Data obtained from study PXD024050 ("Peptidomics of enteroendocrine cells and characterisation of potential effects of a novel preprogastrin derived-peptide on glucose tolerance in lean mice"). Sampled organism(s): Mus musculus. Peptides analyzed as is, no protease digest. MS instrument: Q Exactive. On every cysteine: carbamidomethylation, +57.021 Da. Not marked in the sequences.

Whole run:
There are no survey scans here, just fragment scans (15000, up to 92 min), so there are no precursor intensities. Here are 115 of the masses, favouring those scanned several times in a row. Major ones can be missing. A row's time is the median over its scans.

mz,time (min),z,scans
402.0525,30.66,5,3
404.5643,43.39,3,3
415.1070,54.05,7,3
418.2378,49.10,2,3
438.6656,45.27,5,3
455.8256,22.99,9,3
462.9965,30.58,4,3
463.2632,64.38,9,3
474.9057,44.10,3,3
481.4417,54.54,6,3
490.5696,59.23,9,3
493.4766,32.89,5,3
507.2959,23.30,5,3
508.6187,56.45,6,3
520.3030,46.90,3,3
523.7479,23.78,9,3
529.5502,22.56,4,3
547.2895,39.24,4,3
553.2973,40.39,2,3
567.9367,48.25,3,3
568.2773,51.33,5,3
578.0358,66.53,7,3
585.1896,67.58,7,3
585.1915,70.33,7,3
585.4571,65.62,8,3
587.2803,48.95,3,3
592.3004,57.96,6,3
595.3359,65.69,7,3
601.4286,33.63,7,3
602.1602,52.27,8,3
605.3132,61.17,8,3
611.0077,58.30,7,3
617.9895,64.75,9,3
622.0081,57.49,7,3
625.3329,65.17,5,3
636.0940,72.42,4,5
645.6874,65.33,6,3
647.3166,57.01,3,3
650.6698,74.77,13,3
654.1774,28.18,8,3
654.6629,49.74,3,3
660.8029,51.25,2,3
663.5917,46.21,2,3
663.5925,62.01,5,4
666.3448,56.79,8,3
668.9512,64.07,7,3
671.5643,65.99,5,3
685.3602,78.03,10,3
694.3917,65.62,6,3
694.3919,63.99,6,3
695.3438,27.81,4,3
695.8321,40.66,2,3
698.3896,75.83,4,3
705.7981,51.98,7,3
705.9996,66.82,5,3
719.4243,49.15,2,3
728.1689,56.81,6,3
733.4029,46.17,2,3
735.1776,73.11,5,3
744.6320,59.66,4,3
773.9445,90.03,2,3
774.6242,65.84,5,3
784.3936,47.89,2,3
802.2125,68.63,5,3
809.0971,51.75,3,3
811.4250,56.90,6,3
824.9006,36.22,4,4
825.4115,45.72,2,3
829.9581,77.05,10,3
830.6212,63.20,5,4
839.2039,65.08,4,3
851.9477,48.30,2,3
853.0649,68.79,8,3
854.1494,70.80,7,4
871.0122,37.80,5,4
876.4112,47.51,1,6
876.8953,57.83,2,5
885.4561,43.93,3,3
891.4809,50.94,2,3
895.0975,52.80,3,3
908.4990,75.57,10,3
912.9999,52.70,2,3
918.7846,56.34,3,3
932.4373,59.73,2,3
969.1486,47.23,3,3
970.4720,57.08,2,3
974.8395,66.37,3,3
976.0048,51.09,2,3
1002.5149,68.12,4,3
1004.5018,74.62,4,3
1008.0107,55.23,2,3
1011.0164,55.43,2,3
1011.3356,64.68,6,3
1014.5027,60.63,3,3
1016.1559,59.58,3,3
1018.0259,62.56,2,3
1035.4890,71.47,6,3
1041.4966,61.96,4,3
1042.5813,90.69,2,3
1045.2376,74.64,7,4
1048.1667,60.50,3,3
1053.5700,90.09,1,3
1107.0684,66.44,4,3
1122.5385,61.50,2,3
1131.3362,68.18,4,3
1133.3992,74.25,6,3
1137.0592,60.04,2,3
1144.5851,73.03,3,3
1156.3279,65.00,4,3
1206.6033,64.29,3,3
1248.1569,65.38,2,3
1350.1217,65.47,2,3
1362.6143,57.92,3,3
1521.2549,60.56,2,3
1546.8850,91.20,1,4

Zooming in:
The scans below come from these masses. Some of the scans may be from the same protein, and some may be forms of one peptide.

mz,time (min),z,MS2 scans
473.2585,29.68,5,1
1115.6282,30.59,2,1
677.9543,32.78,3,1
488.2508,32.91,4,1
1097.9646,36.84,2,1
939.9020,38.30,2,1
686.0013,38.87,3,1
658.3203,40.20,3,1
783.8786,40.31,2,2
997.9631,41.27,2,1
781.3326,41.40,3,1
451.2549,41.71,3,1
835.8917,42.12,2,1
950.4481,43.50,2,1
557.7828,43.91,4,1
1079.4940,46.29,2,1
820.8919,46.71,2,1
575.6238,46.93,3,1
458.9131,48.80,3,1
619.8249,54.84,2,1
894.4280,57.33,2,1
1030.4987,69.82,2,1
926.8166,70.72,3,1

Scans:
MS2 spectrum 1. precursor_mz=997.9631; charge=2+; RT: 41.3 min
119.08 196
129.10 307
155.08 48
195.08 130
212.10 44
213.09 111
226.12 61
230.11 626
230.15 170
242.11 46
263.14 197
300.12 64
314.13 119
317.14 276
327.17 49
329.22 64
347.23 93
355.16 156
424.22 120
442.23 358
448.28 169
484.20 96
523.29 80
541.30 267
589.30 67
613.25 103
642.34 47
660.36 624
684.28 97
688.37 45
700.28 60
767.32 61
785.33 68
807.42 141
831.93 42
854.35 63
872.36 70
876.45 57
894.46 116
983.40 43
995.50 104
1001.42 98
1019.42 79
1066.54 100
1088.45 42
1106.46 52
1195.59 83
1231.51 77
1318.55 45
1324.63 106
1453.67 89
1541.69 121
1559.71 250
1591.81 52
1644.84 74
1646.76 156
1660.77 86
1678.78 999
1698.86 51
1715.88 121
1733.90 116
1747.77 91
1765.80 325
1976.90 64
Peptide call: TQSPGAEEEATSFPDTKVT
ID confidence: 0.99
Also possible: none in contention
From: Synemin (Synm, Q70IV5)
Marked peaks: 155.08 internal-PG, 212.10 b2-H2O, 213.09 b2-NH3, 226.12 internal-PGA, 230.11 b2, 230.15 internal-TK, 242.11 internal-SPG, 300.12 b3-NH3, 314.13 internal-PDT, 317.14 b3, 329.22 y3-H2O, 347.23 y3, 355.16 internal-PGAE, 442.23 internal-PDTK, 448.28 y4, 484.20 internal-PGAEE, 541.30 internal-PDTKV, 589.30 y11-H2O^2, 613.25 internal-PGAEEE, 642.34 y6-H2O, 660.36 y6, 807.42 y7, 876.45 y8-H2O, 894.46 y8, 983.40 b10-NH3, 995.50 y9, 1066.54 y10, 1195.59 y11, 1318.55 b13-NH3, 1324.63 y12, 1453.67 y13, 1660.77 y16-H2O, 1678.78 y16, 1765.80 y17

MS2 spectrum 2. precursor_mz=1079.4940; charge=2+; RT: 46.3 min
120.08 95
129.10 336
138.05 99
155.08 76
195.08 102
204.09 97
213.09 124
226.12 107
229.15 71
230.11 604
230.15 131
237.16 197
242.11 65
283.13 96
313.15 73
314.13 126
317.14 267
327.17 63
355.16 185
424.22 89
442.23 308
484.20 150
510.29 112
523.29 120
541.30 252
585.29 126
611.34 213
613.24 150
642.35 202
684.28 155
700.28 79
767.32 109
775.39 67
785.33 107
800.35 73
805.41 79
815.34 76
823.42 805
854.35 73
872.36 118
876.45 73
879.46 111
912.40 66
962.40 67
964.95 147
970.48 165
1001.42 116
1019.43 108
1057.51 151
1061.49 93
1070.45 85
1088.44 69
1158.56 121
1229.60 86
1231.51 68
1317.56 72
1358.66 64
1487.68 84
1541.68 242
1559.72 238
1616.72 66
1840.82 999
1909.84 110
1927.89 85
Compared with scan 1, the neutral mass is about 163.06 Da heavier. The peaks in common include scan 1's b2 and b3. Moved by the same mass: that scan's y3 to 510.29 (y4 here), y4 to 611.34 (y5 here), y6 to 823.42 (y7 here), y7 to 970.48 (y8 here), y8 to 1057.51 (y9 here).
Peptide call: TQSPGAEEEATSFPDTKVTY
ID confidence: 0.99
Also possible: none in contention
From: Synemin (Synm, Q70IV5)
Marked peaks: 120.08 imm(F), 213.09 b2-NH3, 226.12 internal-PGA, 230.11 b2, 242.11 internal-SPG, 283.13 y2, 313.15 internal-QSP, 314.13 internal-PDT, 317.14 b3, 355.16 internal-PGAE, 484.20 internal-PGAEE, 510.29 y4, 541.30 internal-PDTKV, 611.34 y5, 613.24 internal-PGAEEE, 642.35 internal-PDTKVT, 800.35 b8, 805.41 y7-H2O, 823.42 y7, 912.40 y17-H2O^2, 964.95 y18^2, 970.48 y8, 1057.51 y9, 1158.56 y10, 1229.60 y11, 1317.56 b13-H2O, 1358.66 y12, 1487.68 y13, 1616.72 y14

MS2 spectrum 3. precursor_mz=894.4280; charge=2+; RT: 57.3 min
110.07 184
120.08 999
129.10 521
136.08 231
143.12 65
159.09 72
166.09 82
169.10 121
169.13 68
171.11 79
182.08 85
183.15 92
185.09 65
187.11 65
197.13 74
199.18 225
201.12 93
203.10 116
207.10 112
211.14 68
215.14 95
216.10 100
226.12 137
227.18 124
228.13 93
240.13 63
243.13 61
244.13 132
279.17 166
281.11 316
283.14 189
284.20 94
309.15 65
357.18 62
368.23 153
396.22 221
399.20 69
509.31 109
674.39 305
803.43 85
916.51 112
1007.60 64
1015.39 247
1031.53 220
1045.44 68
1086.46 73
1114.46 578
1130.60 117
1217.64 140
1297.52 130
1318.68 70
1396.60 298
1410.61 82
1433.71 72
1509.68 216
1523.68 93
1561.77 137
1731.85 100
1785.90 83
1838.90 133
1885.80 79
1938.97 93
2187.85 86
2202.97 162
Peptide call: SPDREDGEEVPAGGILF
ID confidence: 0.90
Also possible: none in contention
From: Synemin (Synm, Q70IV5)
Marked peaks: 120.08 imm(F), 166.09 y1, 185.09 b2, 226.12 internal-PAG, 228.13 internal-GGI, 279.17 y2, 283.14 internal-PAGG, 284.20 internal-GIL, 396.22 internal-PAGGI, 509.31 internal-PAGGIL, 674.39 y7, 1015.39 b9, 1031.53 y10, 1114.46 b10, 1396.60 b14, 1509.68 b15

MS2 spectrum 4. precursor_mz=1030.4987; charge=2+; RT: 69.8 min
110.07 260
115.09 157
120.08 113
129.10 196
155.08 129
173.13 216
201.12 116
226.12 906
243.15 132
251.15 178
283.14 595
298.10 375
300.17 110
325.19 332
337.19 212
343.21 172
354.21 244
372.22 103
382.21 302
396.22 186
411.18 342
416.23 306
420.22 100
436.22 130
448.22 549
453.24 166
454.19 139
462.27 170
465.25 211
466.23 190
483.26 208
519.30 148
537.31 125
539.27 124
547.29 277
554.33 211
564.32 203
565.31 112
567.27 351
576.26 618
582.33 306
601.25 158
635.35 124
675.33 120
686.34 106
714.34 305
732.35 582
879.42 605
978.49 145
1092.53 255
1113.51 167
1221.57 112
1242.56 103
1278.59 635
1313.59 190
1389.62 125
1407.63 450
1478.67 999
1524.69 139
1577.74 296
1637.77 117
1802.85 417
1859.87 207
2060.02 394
Peptide call: SLGPQVAEGENVFGVCHIF
ID confidence: 0.99
Also possible: none in contention
From: Small ribosomal subunit protein uS11 (Rps14, P62264)
Marked peaks: 110.07 imm(H), 120.08 imm(F), 155.08 internal-GP, 173.13 a2, 201.12 b2, 226.12 internal-PQ, 251.15 internal-HI, 283.14 internal-GPQ, 298.10 internal-CH, 325.19 internal-PQV, 337.19 b4-H2O, 382.21 internal-GPQV, 396.22 internal-LGPQ, 411.18 internal-CHI, 416.23 y3, 454.19 internal-GVCH, 465.25 b5-H2O, 466.23 b5-NH3, 483.26 b5, 564.32 b6-H2O, 576.26 y4, 582.33 b6, 635.35 b7-H2O, 675.33 y5, 732.35 y6, 879.42 y7, 978.49 y8, 1092.53 y9, 1221.57 y10, 1278.59 y11, 1389.62 y12-H2O, 1407.63 y12, 1478.67 y13, 1577.74 y14, 1802.85 y16, 1859.87 y17

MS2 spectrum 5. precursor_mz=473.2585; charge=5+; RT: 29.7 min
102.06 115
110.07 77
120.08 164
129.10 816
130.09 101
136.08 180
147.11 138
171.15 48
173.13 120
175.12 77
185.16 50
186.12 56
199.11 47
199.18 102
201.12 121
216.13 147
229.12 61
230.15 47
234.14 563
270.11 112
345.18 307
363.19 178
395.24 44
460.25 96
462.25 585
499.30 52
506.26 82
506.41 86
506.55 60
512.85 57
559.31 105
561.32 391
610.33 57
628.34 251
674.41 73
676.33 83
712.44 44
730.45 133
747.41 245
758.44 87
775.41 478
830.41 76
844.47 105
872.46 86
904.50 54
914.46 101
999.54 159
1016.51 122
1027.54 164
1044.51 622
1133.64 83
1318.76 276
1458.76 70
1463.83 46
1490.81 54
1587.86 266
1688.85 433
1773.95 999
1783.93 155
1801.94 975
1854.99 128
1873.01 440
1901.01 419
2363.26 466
Peptide call: VDRKEFPGDGKTKTEIVVESK
ID confidence: 0.99
Also possible: none in contention
From: Synemin (Synm, Q70IV5)
Marked peaks: 102.06 imm(E), 120.08 imm(F), 129.10 y1-H2O, 130.09 y1-NH3, 147.11 y1, 186.12 internal-GK, 201.12 internal-VE-CO, 216.13 y2-H2O, 229.12 internal-VE, 230.15 internal-KT, 234.14 y2, 270.11 internal-PGD, 345.18 y3-H2O, 363.19 y3, 462.25 y4, 499.30 b4, 561.32 y5, 610.33 b5-H2O, 628.34 b5, 674.41 y6, 747.41 a6, 775.41 b6, 844.47 a7, 872.46 b7, 904.50 y8, 1016.51 a9, 1044.51 b9, 1133.64 y10, 1318.76 y12, 1458.76 b13, 1490.81 y14, 1587.86 y15, 1688.85 b15, 1773.95 a16, 1783.93 b16-H2O, 1801.94 b16, 1873.01 a17, 1901.01 b17

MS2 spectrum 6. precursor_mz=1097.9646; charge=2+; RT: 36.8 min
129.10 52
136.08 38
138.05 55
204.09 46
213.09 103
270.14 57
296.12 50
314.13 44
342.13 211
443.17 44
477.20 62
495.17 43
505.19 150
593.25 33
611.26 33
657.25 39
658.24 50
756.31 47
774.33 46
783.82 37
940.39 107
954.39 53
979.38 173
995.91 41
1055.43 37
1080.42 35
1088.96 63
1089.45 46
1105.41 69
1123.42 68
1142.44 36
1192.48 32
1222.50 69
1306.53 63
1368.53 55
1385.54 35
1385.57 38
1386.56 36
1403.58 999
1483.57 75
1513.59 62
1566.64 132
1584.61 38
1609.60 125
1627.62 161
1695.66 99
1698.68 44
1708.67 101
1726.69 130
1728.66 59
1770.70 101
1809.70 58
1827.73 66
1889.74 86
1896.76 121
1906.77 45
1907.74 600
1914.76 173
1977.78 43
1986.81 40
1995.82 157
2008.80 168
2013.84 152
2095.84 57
Peptide call: VSTPDEYPGGHDREDDGSVY
ID confidence: 0.99
Also possible: none in contention
From: Synemin (Synm, Q70IV5)
Marked peaks: 136.08 imm(Y), 213.09 internal-PD, 270.14 b3-H2O, 296.12 internal-TPD-H2O, 314.13 internal-TPD, 342.13 internal-PDE, 443.17 internal-TPDE, 505.19 internal-PDEY, 611.26 b6-H2O, 774.33 b7-H2O, 783.82 y14^2, 940.39 y8, 954.39 y17^2, 995.91 y18-H2O^2, 1055.43 y9, 1088.96 precursor-H2O^2, 1089.45 precursor-NH3^2, 1192.48 y10, 1306.53 y12, 1385.57 y13-H2O, 1386.56 y13-NH3, 1403.58 y13, 1566.64 y14, 1695.66 y15, 1770.70 b16, 1809.70 b17-H2O, 1827.73 b17, 1889.74 y17-H2O, 1896.76 b18-H2O, 1907.74 y17, 1914.76 b18, 1995.82 b19-H2O, 2008.80 y18, 2013.84 b19, 2095.84 y19

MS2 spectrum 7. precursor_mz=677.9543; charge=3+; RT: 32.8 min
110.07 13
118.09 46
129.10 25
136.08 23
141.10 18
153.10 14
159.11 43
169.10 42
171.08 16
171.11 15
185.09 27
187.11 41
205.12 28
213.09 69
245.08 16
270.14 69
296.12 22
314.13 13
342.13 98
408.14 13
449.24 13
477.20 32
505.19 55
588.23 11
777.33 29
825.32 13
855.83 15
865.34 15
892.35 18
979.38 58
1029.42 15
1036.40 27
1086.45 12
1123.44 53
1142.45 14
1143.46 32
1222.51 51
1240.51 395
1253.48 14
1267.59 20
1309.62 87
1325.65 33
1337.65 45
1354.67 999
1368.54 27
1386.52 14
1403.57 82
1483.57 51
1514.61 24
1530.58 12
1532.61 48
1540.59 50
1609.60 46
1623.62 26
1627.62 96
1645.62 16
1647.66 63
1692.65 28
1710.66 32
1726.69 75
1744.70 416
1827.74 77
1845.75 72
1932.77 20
Relative to scan 6, the neutral mass is about 163.07 Da lighter. The peaks in common include scan 6's b17. Moved by the same mass: that scan's y8 to 777.33 (y7 here), y9 to 892.35 (y8 here), y10 to 1029.42 (y9 here), y12 to 1143.46 (y11 here), y13 to 1240.51 (y12 here).
Peptide call: VSTPDEYPGGHDREDDGSV
ID confidence: 0.99
Also possible: none in contention
From: Synemin (Synm, Q70IV5)
Marked peaks: 110.07 imm(H), 118.09 y1, 136.08 imm(Y), 159.11 a2, 169.10 b2-H2O, 185.09 internal-PD-CO, 187.11 b2, 205.12 y2, 213.09 internal-PD, 245.08 internal-DE, 270.14 b3-H2O, 296.12 internal-TPD-H2O, 314.13 internal-TPD, 342.13 internal-PDE, 408.14 internal-DEY, 505.19 internal-PDEY, 777.33 y7, 892.35 y8, 1029.42 y9, 1086.45 y10, 1143.46 y11, 1222.51 y12-H2O, 1240.51 y12, 1403.57 y13, 1514.61 y14-H2O, 1532.61 y14, 1647.66 y15, 1726.69 y16-H2O, 1744.70 y16, 1827.74 b17, 1845.75 y17, 1932.77 y18

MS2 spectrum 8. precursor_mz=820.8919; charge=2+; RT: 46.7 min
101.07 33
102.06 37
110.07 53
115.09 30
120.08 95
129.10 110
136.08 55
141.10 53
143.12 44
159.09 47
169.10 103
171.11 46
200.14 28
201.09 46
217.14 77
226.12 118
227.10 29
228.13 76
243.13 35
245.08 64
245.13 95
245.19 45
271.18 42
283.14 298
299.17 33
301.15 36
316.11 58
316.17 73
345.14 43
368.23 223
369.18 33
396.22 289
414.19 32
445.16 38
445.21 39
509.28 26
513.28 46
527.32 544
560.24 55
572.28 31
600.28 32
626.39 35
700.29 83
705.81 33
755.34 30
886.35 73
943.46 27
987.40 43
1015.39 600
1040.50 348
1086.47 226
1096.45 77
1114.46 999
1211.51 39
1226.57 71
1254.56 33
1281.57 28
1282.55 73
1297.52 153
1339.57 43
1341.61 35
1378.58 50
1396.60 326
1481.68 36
Compared with scan 3, this peptide measures about 147.07 Da lighter. Recurring here: scan 3's b9, b10 and b14. Shifted by that mass: scan 3's y7 to 527.32 (y6 here).
Peptide call: SPDREDGEEVPAGGIL
ID confidence: 0.99
Also possible: none in contention
From: Synemin (Synm, Q70IV5)
Marked peaks: 102.06 imm(E), 141.10 internal-PA-CO, 143.12 internal-GI-CO, 169.10 internal-PA, 171.11 internal-GI, 226.12 internal-PAG, 228.13 internal-GGI, 245.08 internal-ED, 245.19 y2, 283.14 internal-PAGG, 299.17 internal-AGGI, 316.11 internal-GEE, 396.22 internal-PAGGI, 527.32 y6, 626.39 y7, 700.29 b6, 755.34 b15^2, 886.35 b8, 987.40 a9, 1015.39 b9, 1086.47 a10, 1096.45 b10-H2O, 1114.46 b10, 1211.51 b11, 1282.55 b12, 1339.57 b13, 1378.58 b14-H2O, 1396.60 b14

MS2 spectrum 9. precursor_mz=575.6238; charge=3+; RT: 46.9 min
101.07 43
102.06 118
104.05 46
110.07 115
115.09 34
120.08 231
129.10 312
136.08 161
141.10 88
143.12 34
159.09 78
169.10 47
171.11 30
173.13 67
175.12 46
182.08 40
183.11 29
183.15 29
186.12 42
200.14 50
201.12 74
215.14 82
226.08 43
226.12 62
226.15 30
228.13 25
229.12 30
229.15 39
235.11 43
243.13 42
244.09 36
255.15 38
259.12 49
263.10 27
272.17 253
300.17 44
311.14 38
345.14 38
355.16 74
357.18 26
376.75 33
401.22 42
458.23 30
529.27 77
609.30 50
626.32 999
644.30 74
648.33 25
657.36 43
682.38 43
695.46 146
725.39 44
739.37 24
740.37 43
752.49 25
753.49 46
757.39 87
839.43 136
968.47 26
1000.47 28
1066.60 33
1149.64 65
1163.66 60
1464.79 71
Peptide call: IWTENIENVPQEPR
ID confidence: 0.99
Also possible: none in contention
From: Synemin (Synm, Q70IV5)
Marked peaks: 101.07 imm(Q), 102.06 imm(E), 159.09 imm(W), 175.12 y1, 200.14 internal-NI-CO, 215.14 internal-IE-CO, 226.08 internal-EN-H2O, 226.12 internal-PQ, 228.13 internal-NI, 243.13 internal-IE, 244.09 internal-EN, 255.15 y2-NH3, 272.17 y2, 300.17 b2, 345.14 internal-TEN, 355.16 internal-PQE, 357.18 internal-ENI, 401.22 b3, 458.23 internal-TENI, 529.27 y4, 609.30 y5-NH3, 626.32 y5, 644.30 b5, 725.39 y6, 739.37 b6-H2O, 740.37 b6-NH3, 757.39 b6, 839.43 y7, 968.47 y8, 1000.47 b8

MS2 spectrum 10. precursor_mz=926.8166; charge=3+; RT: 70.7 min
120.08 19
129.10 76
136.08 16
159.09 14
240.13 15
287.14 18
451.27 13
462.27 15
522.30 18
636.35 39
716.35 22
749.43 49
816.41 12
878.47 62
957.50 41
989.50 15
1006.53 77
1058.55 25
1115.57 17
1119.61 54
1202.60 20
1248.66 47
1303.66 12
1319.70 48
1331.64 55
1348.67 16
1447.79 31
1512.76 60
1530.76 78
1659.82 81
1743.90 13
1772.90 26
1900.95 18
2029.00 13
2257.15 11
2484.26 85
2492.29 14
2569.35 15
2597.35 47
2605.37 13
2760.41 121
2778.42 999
Peptide call: [+42.0106]-MLSWRLQTGSEKAELQELNARLY
ID confidence: 0.99
Also possible: none in contention
From: Synemin (Synm, Q70IV5)
Marked peaks: 136.08 imm(Y), 159.09 imm(W), 287.14 b2, 451.27 y3, 522.30 y4, 636.35 y5, 716.35 b5, 749.43 y6, 878.47 y7, 957.50 b7, 989.50 y8-NH3, 1006.53 y8, 1058.55 b8, 1115.57 b9, 1119.61 y9, 1202.60 b10, 1248.66 y10, 1319.70 y11, 1331.64 b11, 1447.79 y12, 1512.76 b13-H2O, 1659.82 b14, 1772.90 b15, 1900.95 b16, 2257.15 b19, 2484.26 b21, 2492.29 y21, 2569.35 a22, 2597.35 b22, 2605.37 y22, 2778.42 precursor

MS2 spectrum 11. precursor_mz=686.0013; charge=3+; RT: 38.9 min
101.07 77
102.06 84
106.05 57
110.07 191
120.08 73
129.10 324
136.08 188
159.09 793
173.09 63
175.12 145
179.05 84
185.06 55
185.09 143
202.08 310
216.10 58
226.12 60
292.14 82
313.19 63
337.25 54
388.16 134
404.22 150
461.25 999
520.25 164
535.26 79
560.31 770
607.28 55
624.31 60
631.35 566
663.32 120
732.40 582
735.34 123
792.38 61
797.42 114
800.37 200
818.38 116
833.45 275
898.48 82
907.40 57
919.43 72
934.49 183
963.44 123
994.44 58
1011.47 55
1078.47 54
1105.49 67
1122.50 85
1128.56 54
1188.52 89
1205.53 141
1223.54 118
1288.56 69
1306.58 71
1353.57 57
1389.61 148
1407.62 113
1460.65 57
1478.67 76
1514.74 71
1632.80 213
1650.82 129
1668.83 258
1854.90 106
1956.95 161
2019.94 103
Peptide call: SNWPGHLDSQTTTAVGSAAR
ID confidence: 0.99
Also possible: none in contention
From: Synemin (Synm, Q70IV5)
Marked peaks: 101.07 imm(Q), 110.07 imm(H), 159.09 imm(W), 173.09 internal-TA, 175.12 y1, 185.06 b2-NH3, 202.08 b2, 216.10 internal-SQ, 292.14 internal-PGH, 388.16 b3, 404.22 y4, 461.25 y5, 520.25 internal-PGHLD, 560.31 y6, 607.28 internal-PGHLDS, 631.35 y7, 732.40 y8, 792.38 b7, 818.38 b16-NH3^2, 833.45 y9, 907.40 b8, 934.49 y10, 994.44 b9, 1122.50 b10, 1205.53 b11-H2O, 1223.54 b11, 1306.58 b12-H2O, 1407.62 b13-H2O, 1478.67 b14-H2O, 1514.74 y15, 1650.82 y17-H2O, 1668.83 y17, 1854.90 y18

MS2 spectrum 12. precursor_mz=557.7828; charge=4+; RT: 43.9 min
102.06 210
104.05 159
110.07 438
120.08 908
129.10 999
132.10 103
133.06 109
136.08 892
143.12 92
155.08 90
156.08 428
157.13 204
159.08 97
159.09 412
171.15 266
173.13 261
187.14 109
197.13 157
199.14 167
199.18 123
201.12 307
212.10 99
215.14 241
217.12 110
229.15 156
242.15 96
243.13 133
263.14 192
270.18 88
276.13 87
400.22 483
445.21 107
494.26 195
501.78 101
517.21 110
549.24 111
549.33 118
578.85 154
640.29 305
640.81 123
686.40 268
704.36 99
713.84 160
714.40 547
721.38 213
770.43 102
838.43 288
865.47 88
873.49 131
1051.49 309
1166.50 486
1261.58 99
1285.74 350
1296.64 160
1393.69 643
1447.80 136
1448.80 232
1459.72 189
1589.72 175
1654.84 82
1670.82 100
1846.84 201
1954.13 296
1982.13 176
Peptide call: VVALGAEYFLDSQNGDKKHH
ID confidence: 0.90
Also possible: none in contention
From: NADH dehydrogenase [ubiquinone] 1 beta subcomplex subunit 3 (Ndufb3, Q9CQZ6)
Marked peaks: 102.06 imm(E), 110.07 imm(H), 120.08 imm(F), 136.08 imm(Y), 156.08 y1, 171.15 a2, 199.14 b2, 242.15 internal-ALG, 270.18 b3, 549.33 y4, 721.38 y6, 1393.69 b13

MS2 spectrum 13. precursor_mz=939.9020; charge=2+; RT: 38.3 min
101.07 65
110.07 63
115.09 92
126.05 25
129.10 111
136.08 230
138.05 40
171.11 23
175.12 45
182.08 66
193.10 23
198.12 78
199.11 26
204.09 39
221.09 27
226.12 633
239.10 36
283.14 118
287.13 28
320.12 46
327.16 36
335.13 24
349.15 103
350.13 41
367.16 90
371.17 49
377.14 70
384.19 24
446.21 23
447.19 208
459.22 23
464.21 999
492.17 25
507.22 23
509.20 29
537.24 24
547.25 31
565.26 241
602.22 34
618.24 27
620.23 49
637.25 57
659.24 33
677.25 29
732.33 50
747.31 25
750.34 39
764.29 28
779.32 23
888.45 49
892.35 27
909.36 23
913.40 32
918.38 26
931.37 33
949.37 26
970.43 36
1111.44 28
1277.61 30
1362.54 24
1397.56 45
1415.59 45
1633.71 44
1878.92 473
Peptide call: SSYGNQGSQGYGQTPQGY
ID confidence: 0.99
Also possible: none in contention
From: TAF15 RNA polymerase II, TATA box binding protein (TBP)-associated factor (Taf15, Q8BQ46)
Marked peaks: 136.08 imm(Y), 171.11 internal-TP-CO, 182.08 y1, 198.12 internal-PQ-CO, 199.11 internal-TP, 221.09 y2-H2O, 226.12 internal-PQ, 239.10 y2, 283.14 internal-PQG, 287.13 internal-GQT, 320.12 b3-H2O, 327.16 internal-QTP, 335.13 internal-YGN, 349.15 y3-H2O, 350.13 y3-NH3, 367.16 y3, 377.14 b4-H2O, 384.19 internal-GQTP, 447.19 y4-NH3, 464.21 y4, 492.17 b5-NH3, 509.20 b5, 547.25 y5-H2O, 565.26 y5, 620.23 b6-NH3, 637.25 b6, 677.25 b7-NH3, 732.33 y7-H2O, 750.34 y7, 764.29 b8-NH3, 892.35 b9-NH3, 909.36 b9, 913.40 y8, 931.37 precursor-NH3^2, 949.37 b10-NH3, 970.43 y9, 1111.44 b11-H2O, 1397.56 b14-H2O, 1415.59 b14

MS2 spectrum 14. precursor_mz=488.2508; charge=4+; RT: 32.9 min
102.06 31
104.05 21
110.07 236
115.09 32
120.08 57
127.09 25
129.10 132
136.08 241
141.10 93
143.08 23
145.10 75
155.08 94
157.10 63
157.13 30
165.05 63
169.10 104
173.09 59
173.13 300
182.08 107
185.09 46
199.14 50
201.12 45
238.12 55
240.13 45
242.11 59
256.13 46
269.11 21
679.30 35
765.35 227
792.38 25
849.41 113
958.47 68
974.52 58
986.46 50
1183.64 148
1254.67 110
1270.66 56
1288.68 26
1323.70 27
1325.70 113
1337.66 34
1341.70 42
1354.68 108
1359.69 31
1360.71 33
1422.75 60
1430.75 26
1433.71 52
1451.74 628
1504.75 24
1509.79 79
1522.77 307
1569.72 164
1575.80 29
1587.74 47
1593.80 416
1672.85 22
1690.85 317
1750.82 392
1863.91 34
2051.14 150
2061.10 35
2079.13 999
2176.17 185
Peptide call: ATSPAAPPPRLRDVHDSY
ID confidence: 0.90
Also possible: none in contention
From: Synemin (Synm, Q70IV5)
Marked peaks: 110.07 imm(H), 136.08 imm(Y), 145.10 a2, 155.08 b2-H2O, 173.09 b2, 182.08 y1, 238.12 internal-SPA-H2O, 240.13 internal-PAA, 242.11 b3-H2O, 256.13 internal-SPA, 269.11 y2, 986.46 y8-H2O, 1337.66 y11-NH3, 1354.68 y11, 1433.71 y12-H2O, 1451.74 y12, 1504.75 y13-H2O, 1522.77 y13, 1575.80 y14-H2O, 1593.80 y14, 1672.85 y15-H2O, 1690.85 y15

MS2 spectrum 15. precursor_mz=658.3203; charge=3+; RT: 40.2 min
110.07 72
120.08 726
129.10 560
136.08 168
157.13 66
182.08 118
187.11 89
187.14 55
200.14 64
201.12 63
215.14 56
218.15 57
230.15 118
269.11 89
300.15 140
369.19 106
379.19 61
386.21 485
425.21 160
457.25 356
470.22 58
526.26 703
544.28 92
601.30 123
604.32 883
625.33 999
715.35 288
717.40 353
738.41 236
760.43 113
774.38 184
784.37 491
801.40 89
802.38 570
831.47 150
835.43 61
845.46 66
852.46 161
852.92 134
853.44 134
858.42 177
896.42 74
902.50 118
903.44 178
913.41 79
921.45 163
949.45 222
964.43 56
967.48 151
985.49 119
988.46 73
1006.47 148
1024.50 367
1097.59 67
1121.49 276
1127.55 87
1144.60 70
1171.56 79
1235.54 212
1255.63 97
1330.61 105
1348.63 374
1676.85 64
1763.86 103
Peptide call: RSVGGSGGGSFGDNLVTRSY
ID confidence: 0.99
Also possible: none in contention
From: Prelamin-A/C (Lmna, P48678)
Marked peaks: 120.08 imm(F), 136.08 imm(Y), 182.08 y1, 187.11 internal-SV, 201.12 internal-VT, 269.11 y2, 425.21 y3, 457.25 b5, 526.26 y4, 544.28 b6, 601.30 b7, 625.33 y5, 715.35 b9, 738.41 y6, 774.38 a10, 784.37 b10-H2O, 802.38 b10, 835.43 y7-NH3, 852.46 y7, 852.92 b18^2, 921.45 a11, 949.45 b11, 967.48 y8, 988.46 b12-H2O, 1006.47 b12, 1024.50 y9, 1121.49 b13, 1171.56 y10, 1235.54 b14, 1330.61 b15-H2O, 1348.63 b15

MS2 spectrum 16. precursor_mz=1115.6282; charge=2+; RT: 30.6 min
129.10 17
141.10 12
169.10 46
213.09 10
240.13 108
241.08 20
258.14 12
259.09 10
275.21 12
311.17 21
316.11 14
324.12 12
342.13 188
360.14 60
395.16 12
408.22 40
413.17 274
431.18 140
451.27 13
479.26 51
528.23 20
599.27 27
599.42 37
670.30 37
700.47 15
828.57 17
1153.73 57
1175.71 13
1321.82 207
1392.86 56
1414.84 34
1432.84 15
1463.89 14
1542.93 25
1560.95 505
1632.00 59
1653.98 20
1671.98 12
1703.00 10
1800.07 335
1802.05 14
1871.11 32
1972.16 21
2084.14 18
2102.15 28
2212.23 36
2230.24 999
Peptide call: [+42.0106]-SETAPAAPAAPAPVEKTPVKKK
ID confidence: 0.99
Also possible: none in contention
From: Histone H1.3 (H1-3, P43277)
Marked peaks: 129.10 y1-H2O, 141.10 internal-AP-CO, 169.10 internal-AP, 240.13 internal-APA, 241.08 b2-H2O, 258.14 internal-EK, 259.09 b2, 275.21 y2, 311.17 internal-APAA, 342.13 b3-H2O, 360.14 b3, 408.22 internal-PAAPA, 413.17 b4-H2O, 431.18 b4, 479.26 internal-PAAPAA, 528.23 b5, 599.27 b6, 599.42 y5, 670.30 b7, 700.47 y6, 828.57 y7, 1153.73 y10, 1321.82 y12, 1392.86 y13, 1463.89 y14, 1542.93 y15-H2O, 1560.95 y15, 1632.00 y16, 1703.00 y17, 1800.07 y18, 1871.11 y19, 1972.16 y20, 2084.14 b21, 2230.24 precursor

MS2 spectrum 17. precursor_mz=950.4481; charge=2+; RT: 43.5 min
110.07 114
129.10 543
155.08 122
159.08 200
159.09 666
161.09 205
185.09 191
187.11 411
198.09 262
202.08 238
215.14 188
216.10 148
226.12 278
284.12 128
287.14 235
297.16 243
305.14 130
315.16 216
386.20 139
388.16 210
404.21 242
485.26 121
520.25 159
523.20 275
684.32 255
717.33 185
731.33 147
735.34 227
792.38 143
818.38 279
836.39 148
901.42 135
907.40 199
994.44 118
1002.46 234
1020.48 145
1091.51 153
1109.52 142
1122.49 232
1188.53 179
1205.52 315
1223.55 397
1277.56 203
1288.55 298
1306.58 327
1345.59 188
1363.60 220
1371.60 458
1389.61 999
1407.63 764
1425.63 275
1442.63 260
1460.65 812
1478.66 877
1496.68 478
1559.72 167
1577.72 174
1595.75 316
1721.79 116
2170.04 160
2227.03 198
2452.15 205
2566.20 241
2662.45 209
Relative to scan 11, this peptide measures about 156.10 Da lighter. Shared peaks include that scan's b2, b3, b7, b8, b9, b10 and b11. Shifted by that mass: that scan's y5 to 305.14 (y4 here), y6 to 404.21 (y5 here).
Peptide call: SNWPGHLDSQTTTAVGSAA
ID confidence: 0.99
Also possible: none in contention
From: Synemin (Synm, Q70IV5)
Marked peaks: 110.07 imm(H), 155.08 internal-PG, 159.08 internal-SA, 159.09 imm(W), 161.09 y2, 198.09 internal-SQ-H2O, 202.08 b2, 216.10 internal-SQ, 287.14 y4-H2O, 305.14 y4, 315.16 internal-AVGS, 386.20 y5-H2O, 388.16 b3, 404.21 y5, 520.25 internal-PGHLD, 792.38 b7, 818.38 b16-NH3^2, 907.40 b8, 994.44 b9, 1122.49 b10, 1205.52 b11-H2O, 1223.55 b11, 1306.58 b12-H2O, 1407.63 b13-H2O, 1425.63 b13, 1478.66 b14-H2O, 1496.68 b14, 1577.72 b15-H2O, 1595.75 b15, 1721.79 b17-H2O

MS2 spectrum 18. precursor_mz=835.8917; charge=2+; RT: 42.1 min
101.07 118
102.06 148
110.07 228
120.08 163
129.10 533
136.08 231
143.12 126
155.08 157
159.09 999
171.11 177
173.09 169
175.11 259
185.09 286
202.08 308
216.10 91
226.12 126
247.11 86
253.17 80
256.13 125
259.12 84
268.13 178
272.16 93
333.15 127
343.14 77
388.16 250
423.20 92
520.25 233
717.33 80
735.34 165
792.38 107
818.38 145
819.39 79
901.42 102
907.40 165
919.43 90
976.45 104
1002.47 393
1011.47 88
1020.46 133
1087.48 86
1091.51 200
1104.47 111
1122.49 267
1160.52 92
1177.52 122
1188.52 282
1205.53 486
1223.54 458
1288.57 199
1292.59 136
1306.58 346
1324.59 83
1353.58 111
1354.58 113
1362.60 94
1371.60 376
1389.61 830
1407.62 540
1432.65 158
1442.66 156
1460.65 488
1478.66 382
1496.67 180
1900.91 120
Compared with scan 17, this peptide measures about 229.11 Da lighter. Recurring here: scan 17's b2, b3, b7, b8, b10, b11 and b14. Moved by the same mass: that scan's y5 to 175.11 (y2 here).
Peptide call: SNWPGHLDSQTTTAVG
ID confidence: 0.99
Also possible: none in contention
From: Synemin (Synm, Q70IV5)
Marked peaks: 110.07 imm(H), 159.09 imm(W), 175.11 y2, 202.08 b2, 272.16 internal-TAV, 388.16 b3, 423.20 internal-GHLD, 520.25 internal-PGHLD, 792.38 b7, 907.40 b8, 1122.49 b10, 1205.53 b11-H2O, 1223.54 b11, 1306.58 b12-H2O, 1324.59 b12, 1407.62 b13-H2O, 1478.66 b14-H2O, 1496.67 b14

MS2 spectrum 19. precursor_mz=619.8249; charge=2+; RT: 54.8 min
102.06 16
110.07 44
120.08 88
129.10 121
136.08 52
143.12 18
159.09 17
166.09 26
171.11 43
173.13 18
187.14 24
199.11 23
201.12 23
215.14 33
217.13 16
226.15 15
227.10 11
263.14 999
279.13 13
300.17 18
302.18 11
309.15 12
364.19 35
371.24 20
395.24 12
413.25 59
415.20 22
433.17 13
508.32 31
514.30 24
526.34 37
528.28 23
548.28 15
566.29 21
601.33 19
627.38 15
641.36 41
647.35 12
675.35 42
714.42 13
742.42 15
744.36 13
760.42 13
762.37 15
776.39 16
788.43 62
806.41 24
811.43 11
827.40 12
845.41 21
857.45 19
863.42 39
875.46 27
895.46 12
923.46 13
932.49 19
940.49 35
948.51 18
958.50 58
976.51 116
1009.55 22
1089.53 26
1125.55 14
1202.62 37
Peptide call: IGGGKIDFSTPF
ID confidence: 0.99
Also possible: none in contention
From: Synemin (Synm, Q70IV5)
Marked peaks: 120.08 imm(F), 143.12 a2, 166.09 y1, 171.11 b2, 199.11 internal-TP, 263.14 y2, 300.17 internal-GGGK, 364.19 y3, 395.24 b5-H2O, 413.25 b5, 508.32 b6-H2O, 526.34 b6, 528.28 b11-H2O^2, 641.36 b7, 788.43 b8, 857.45 b9-H2O, 875.46 b9, 948.51 a10, 958.50 b10-H2O, 976.51 b10, 1125.55 y11

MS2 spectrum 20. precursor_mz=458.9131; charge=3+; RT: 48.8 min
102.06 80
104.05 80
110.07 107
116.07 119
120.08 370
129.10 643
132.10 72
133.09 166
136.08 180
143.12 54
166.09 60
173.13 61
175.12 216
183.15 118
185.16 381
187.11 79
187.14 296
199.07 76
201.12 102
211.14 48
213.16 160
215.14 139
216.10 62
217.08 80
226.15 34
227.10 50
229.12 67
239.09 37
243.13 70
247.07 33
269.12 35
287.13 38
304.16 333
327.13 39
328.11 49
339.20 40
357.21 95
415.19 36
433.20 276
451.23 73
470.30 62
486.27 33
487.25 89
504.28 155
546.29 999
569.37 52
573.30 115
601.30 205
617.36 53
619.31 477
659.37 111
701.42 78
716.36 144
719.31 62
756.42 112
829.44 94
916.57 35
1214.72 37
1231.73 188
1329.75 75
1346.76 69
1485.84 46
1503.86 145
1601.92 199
Peptide call: KDLFDPIIEER
ID confidence: 0.99
Also possible: none in contention
From: Creatine kinase B-type (Ckb, Q04447)
Marked peaks: 102.06 imm(E), 120.08 imm(F), 175.12 y1, 183.15 internal-PI-CO, 201.12 internal-DL-CO, 211.14 internal-PI, 215.14 internal-IE-CO, 227.10 b2-NH3, 229.12 internal-DL, 243.13 internal-IE, 287.13 y2-NH3, 304.16 y2, 339.20 b3-H2O, 357.21 b3, 415.19 y3-H2O, 433.20 y3, 486.27 b4-H2O, 487.25 b4-NH3, 504.28 b4, 546.29 y4, 601.30 b5-H2O, 619.31 b5, 659.37 y5, 716.36 b6, 756.42 y6, 829.44 b7

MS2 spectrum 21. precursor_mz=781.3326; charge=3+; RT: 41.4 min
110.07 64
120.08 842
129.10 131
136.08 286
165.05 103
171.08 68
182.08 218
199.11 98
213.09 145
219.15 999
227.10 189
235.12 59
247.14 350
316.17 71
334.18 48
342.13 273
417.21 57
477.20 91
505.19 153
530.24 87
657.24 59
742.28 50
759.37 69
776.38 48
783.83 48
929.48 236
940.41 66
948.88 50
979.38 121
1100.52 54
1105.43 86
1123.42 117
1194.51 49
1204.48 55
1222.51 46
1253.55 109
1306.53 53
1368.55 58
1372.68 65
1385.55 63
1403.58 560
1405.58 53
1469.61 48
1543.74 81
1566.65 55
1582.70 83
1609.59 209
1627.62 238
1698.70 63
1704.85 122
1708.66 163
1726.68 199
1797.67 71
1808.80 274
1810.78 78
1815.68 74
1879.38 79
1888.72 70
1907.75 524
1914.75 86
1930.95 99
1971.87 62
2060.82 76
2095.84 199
Relative to scan 6, this peptide measures about 147.06 Da heavier. Recurring here: scan 6's y8, y12, y13, y14, y14^2, y17 and y19.
Peptide call: FVSTPDEYPGGHDREDDGSVY
ID confidence: 0.90
Also possible: none in contention
From: Synemin (Synm, Q70IV5)
Marked peaks: 110.07 imm(H), 120.08 imm(F), 136.08 imm(Y), 182.08 y1, 199.11 internal-TP, 213.09 internal-PD, 219.15 a2, 247.14 b2, 316.17 b3-H2O, 334.18 b3, 342.13 internal-PDE, 417.21 b4-H2O, 505.19 internal-PDEY, 783.83 y14^2, 940.41 y8, 1306.53 y12, 1403.58 y13, 1566.65 y14, 1907.75 y17, 2095.84 y19

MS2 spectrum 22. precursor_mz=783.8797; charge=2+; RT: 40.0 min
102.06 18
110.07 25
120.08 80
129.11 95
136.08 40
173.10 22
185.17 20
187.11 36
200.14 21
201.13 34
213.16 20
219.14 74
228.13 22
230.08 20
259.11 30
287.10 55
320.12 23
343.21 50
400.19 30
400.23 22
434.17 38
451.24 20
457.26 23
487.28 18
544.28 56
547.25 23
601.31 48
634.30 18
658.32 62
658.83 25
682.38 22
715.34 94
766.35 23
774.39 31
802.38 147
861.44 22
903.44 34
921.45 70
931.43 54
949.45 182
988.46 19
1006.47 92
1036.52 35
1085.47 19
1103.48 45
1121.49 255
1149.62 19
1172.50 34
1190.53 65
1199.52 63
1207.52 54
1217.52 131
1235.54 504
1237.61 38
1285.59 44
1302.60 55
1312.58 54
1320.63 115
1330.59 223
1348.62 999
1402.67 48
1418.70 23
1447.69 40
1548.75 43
Compared with scan 15, this peptide measures about 406.19 Da lighter. Shared peaks include that scan's b7, b9, b10, b11, b12, b13, b14 and b15.
Peptide call: RSVGGSGGGSFGDNLVT
ID confidence: 0.99
Also possible: none in contention
From: Prelamin-A/C (Lmna, P48678)
Marked peaks: 228.13 internal-NL, 259.11 internal-GGSG, 287.10 internal-GDN, 320.12 internal-FGD, 343.21 b3, 400.23 b4, 434.17 internal-FGDN, 457.26 b5, 544.28 b6, 601.31 b7, 658.32 b8, 715.34 b9, 774.39 a10, 802.38 b10, 921.45 a11, 931.43 b11-H2O, 949.45 b11, 988.46 b12-H2O, 1006.47 b12, 1103.48 b13-H2O, 1121.49 b13, 1207.52 y14-NH3, 1217.52 b14-H2O, 1235.54 b14, 1320.63 a15, 1348.62 b15, 1447.69 b16

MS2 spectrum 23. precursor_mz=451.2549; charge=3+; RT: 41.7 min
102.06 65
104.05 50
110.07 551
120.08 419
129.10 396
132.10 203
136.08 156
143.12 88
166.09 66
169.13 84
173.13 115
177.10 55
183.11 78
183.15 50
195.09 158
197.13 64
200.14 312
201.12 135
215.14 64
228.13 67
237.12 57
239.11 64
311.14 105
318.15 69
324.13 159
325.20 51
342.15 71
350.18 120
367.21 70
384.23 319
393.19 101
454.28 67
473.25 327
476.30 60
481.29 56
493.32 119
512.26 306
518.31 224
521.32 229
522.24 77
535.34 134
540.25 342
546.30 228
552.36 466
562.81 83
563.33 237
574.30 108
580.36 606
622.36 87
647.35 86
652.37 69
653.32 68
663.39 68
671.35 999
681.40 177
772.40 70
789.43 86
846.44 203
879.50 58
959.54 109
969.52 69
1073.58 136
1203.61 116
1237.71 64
Peptide call: NLRPVTPTHGFL
ID confidence: 0.99
Also possible: none in contention
From: Synemin (Synm, Q70IV5)
Marked peaks: 110.07 imm(H), 120.08 imm(F), 132.10 y1, 169.13 internal-PV-CO, 173.13 internal-VT-CO, 183.11 internal-VT-H2O, 195.09 internal-HG, 197.13 internal-PV, 200.14 a2, 201.12 internal-VT, 228.13 b2, 239.11 internal-TH, 342.15 internal-HGF, 367.21 b3-NH3, 384.23 b3, 393.19 internal-PTHG, 454.28 internal-RPVT, 473.25 y4, 481.29 b4, 540.25 internal-PTHGF, 552.36 a5, 562.81 y10^2, 563.33 b5-NH3, 574.30 y5, 580.36 b5, 663.39 b6-H2O, 671.35 y6, 681.40 b6, 772.40 y7, 879.50 b8, 1073.58 b10, 1237.71 y11

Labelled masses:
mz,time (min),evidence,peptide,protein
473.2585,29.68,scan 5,VDRKEFPGDGKTKTEIVVESK,Synm
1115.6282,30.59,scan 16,[+42.0106]-SETAPAAPAAPAPVEKTPVKKK,H1-3
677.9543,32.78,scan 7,VSTPDEYPGGHDREDDGSV,Synm
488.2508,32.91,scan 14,ATSPAAPPPRLRDVHDSY,Synm
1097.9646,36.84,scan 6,VSTPDEYPGGHDREDDGSVY,Synm
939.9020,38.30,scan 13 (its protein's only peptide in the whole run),SSYGNQGSQGYGQTPQGY,Taf15 (rests on one peptide)
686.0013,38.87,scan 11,SNWPGHLDSQTTTAVGSAAR,Synm
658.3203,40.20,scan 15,RSVGGSGGGSFGDNLVTRSY,Lmna
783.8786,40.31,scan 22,RSVGGSGGGSFGDNLVT,Lmna
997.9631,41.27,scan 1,TQSPGAEEEATSFPDTKVT,Synm
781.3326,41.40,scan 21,FVSTPDEYPGGHDREDDGSVY,Synm
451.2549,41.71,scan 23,NLRPVTPTHGFL,Synm
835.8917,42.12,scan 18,SNWPGHLDSQTTTAVG,Synm
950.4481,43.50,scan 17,SNWPGHLDSQTTTAVGSAA,Synm
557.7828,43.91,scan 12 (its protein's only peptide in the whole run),VVALGAEYFLDSQNGDKKHH,Ndufb3 (rests on one peptide)
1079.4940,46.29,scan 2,TQSPGAEEEATSFPDTKVTY,Synm
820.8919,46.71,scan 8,SPDREDGEEVPAGGIL,Synm
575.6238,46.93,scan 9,IWTENIENVPQEPR,Synm
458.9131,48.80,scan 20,KDLFDPIIEER,Ckb
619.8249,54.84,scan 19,IGGGKIDFSTPF,Synm
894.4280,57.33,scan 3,SPDREDGEEVPAGGILF,Synm
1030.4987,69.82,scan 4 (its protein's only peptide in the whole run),SLGPQVAEGENVFGVCHIF,Rps14 (rests on one peptide)
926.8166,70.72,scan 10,[+42.0106]-MLSWRLQTGSEKAELQELNARLY,Synm

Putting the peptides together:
- Scans 1, 2, 3, 5, 6, 7, 8, 9, 10, 11, 14, 17, 18, 19, 21 and 23: 16 peptides of Synemin (Synm, Q70IV5). These scans cover residues 1-23, 170-187, 325-338, 376-395, 425-436, 653-693, 758-769, 831-851 and 1049-1065 of its 1561 residues.
- Scans 15 and 22: 2 peptides of Prelamin-A/C (Lmna, P48678). These scans cover residues 628-647 of its 665 residues.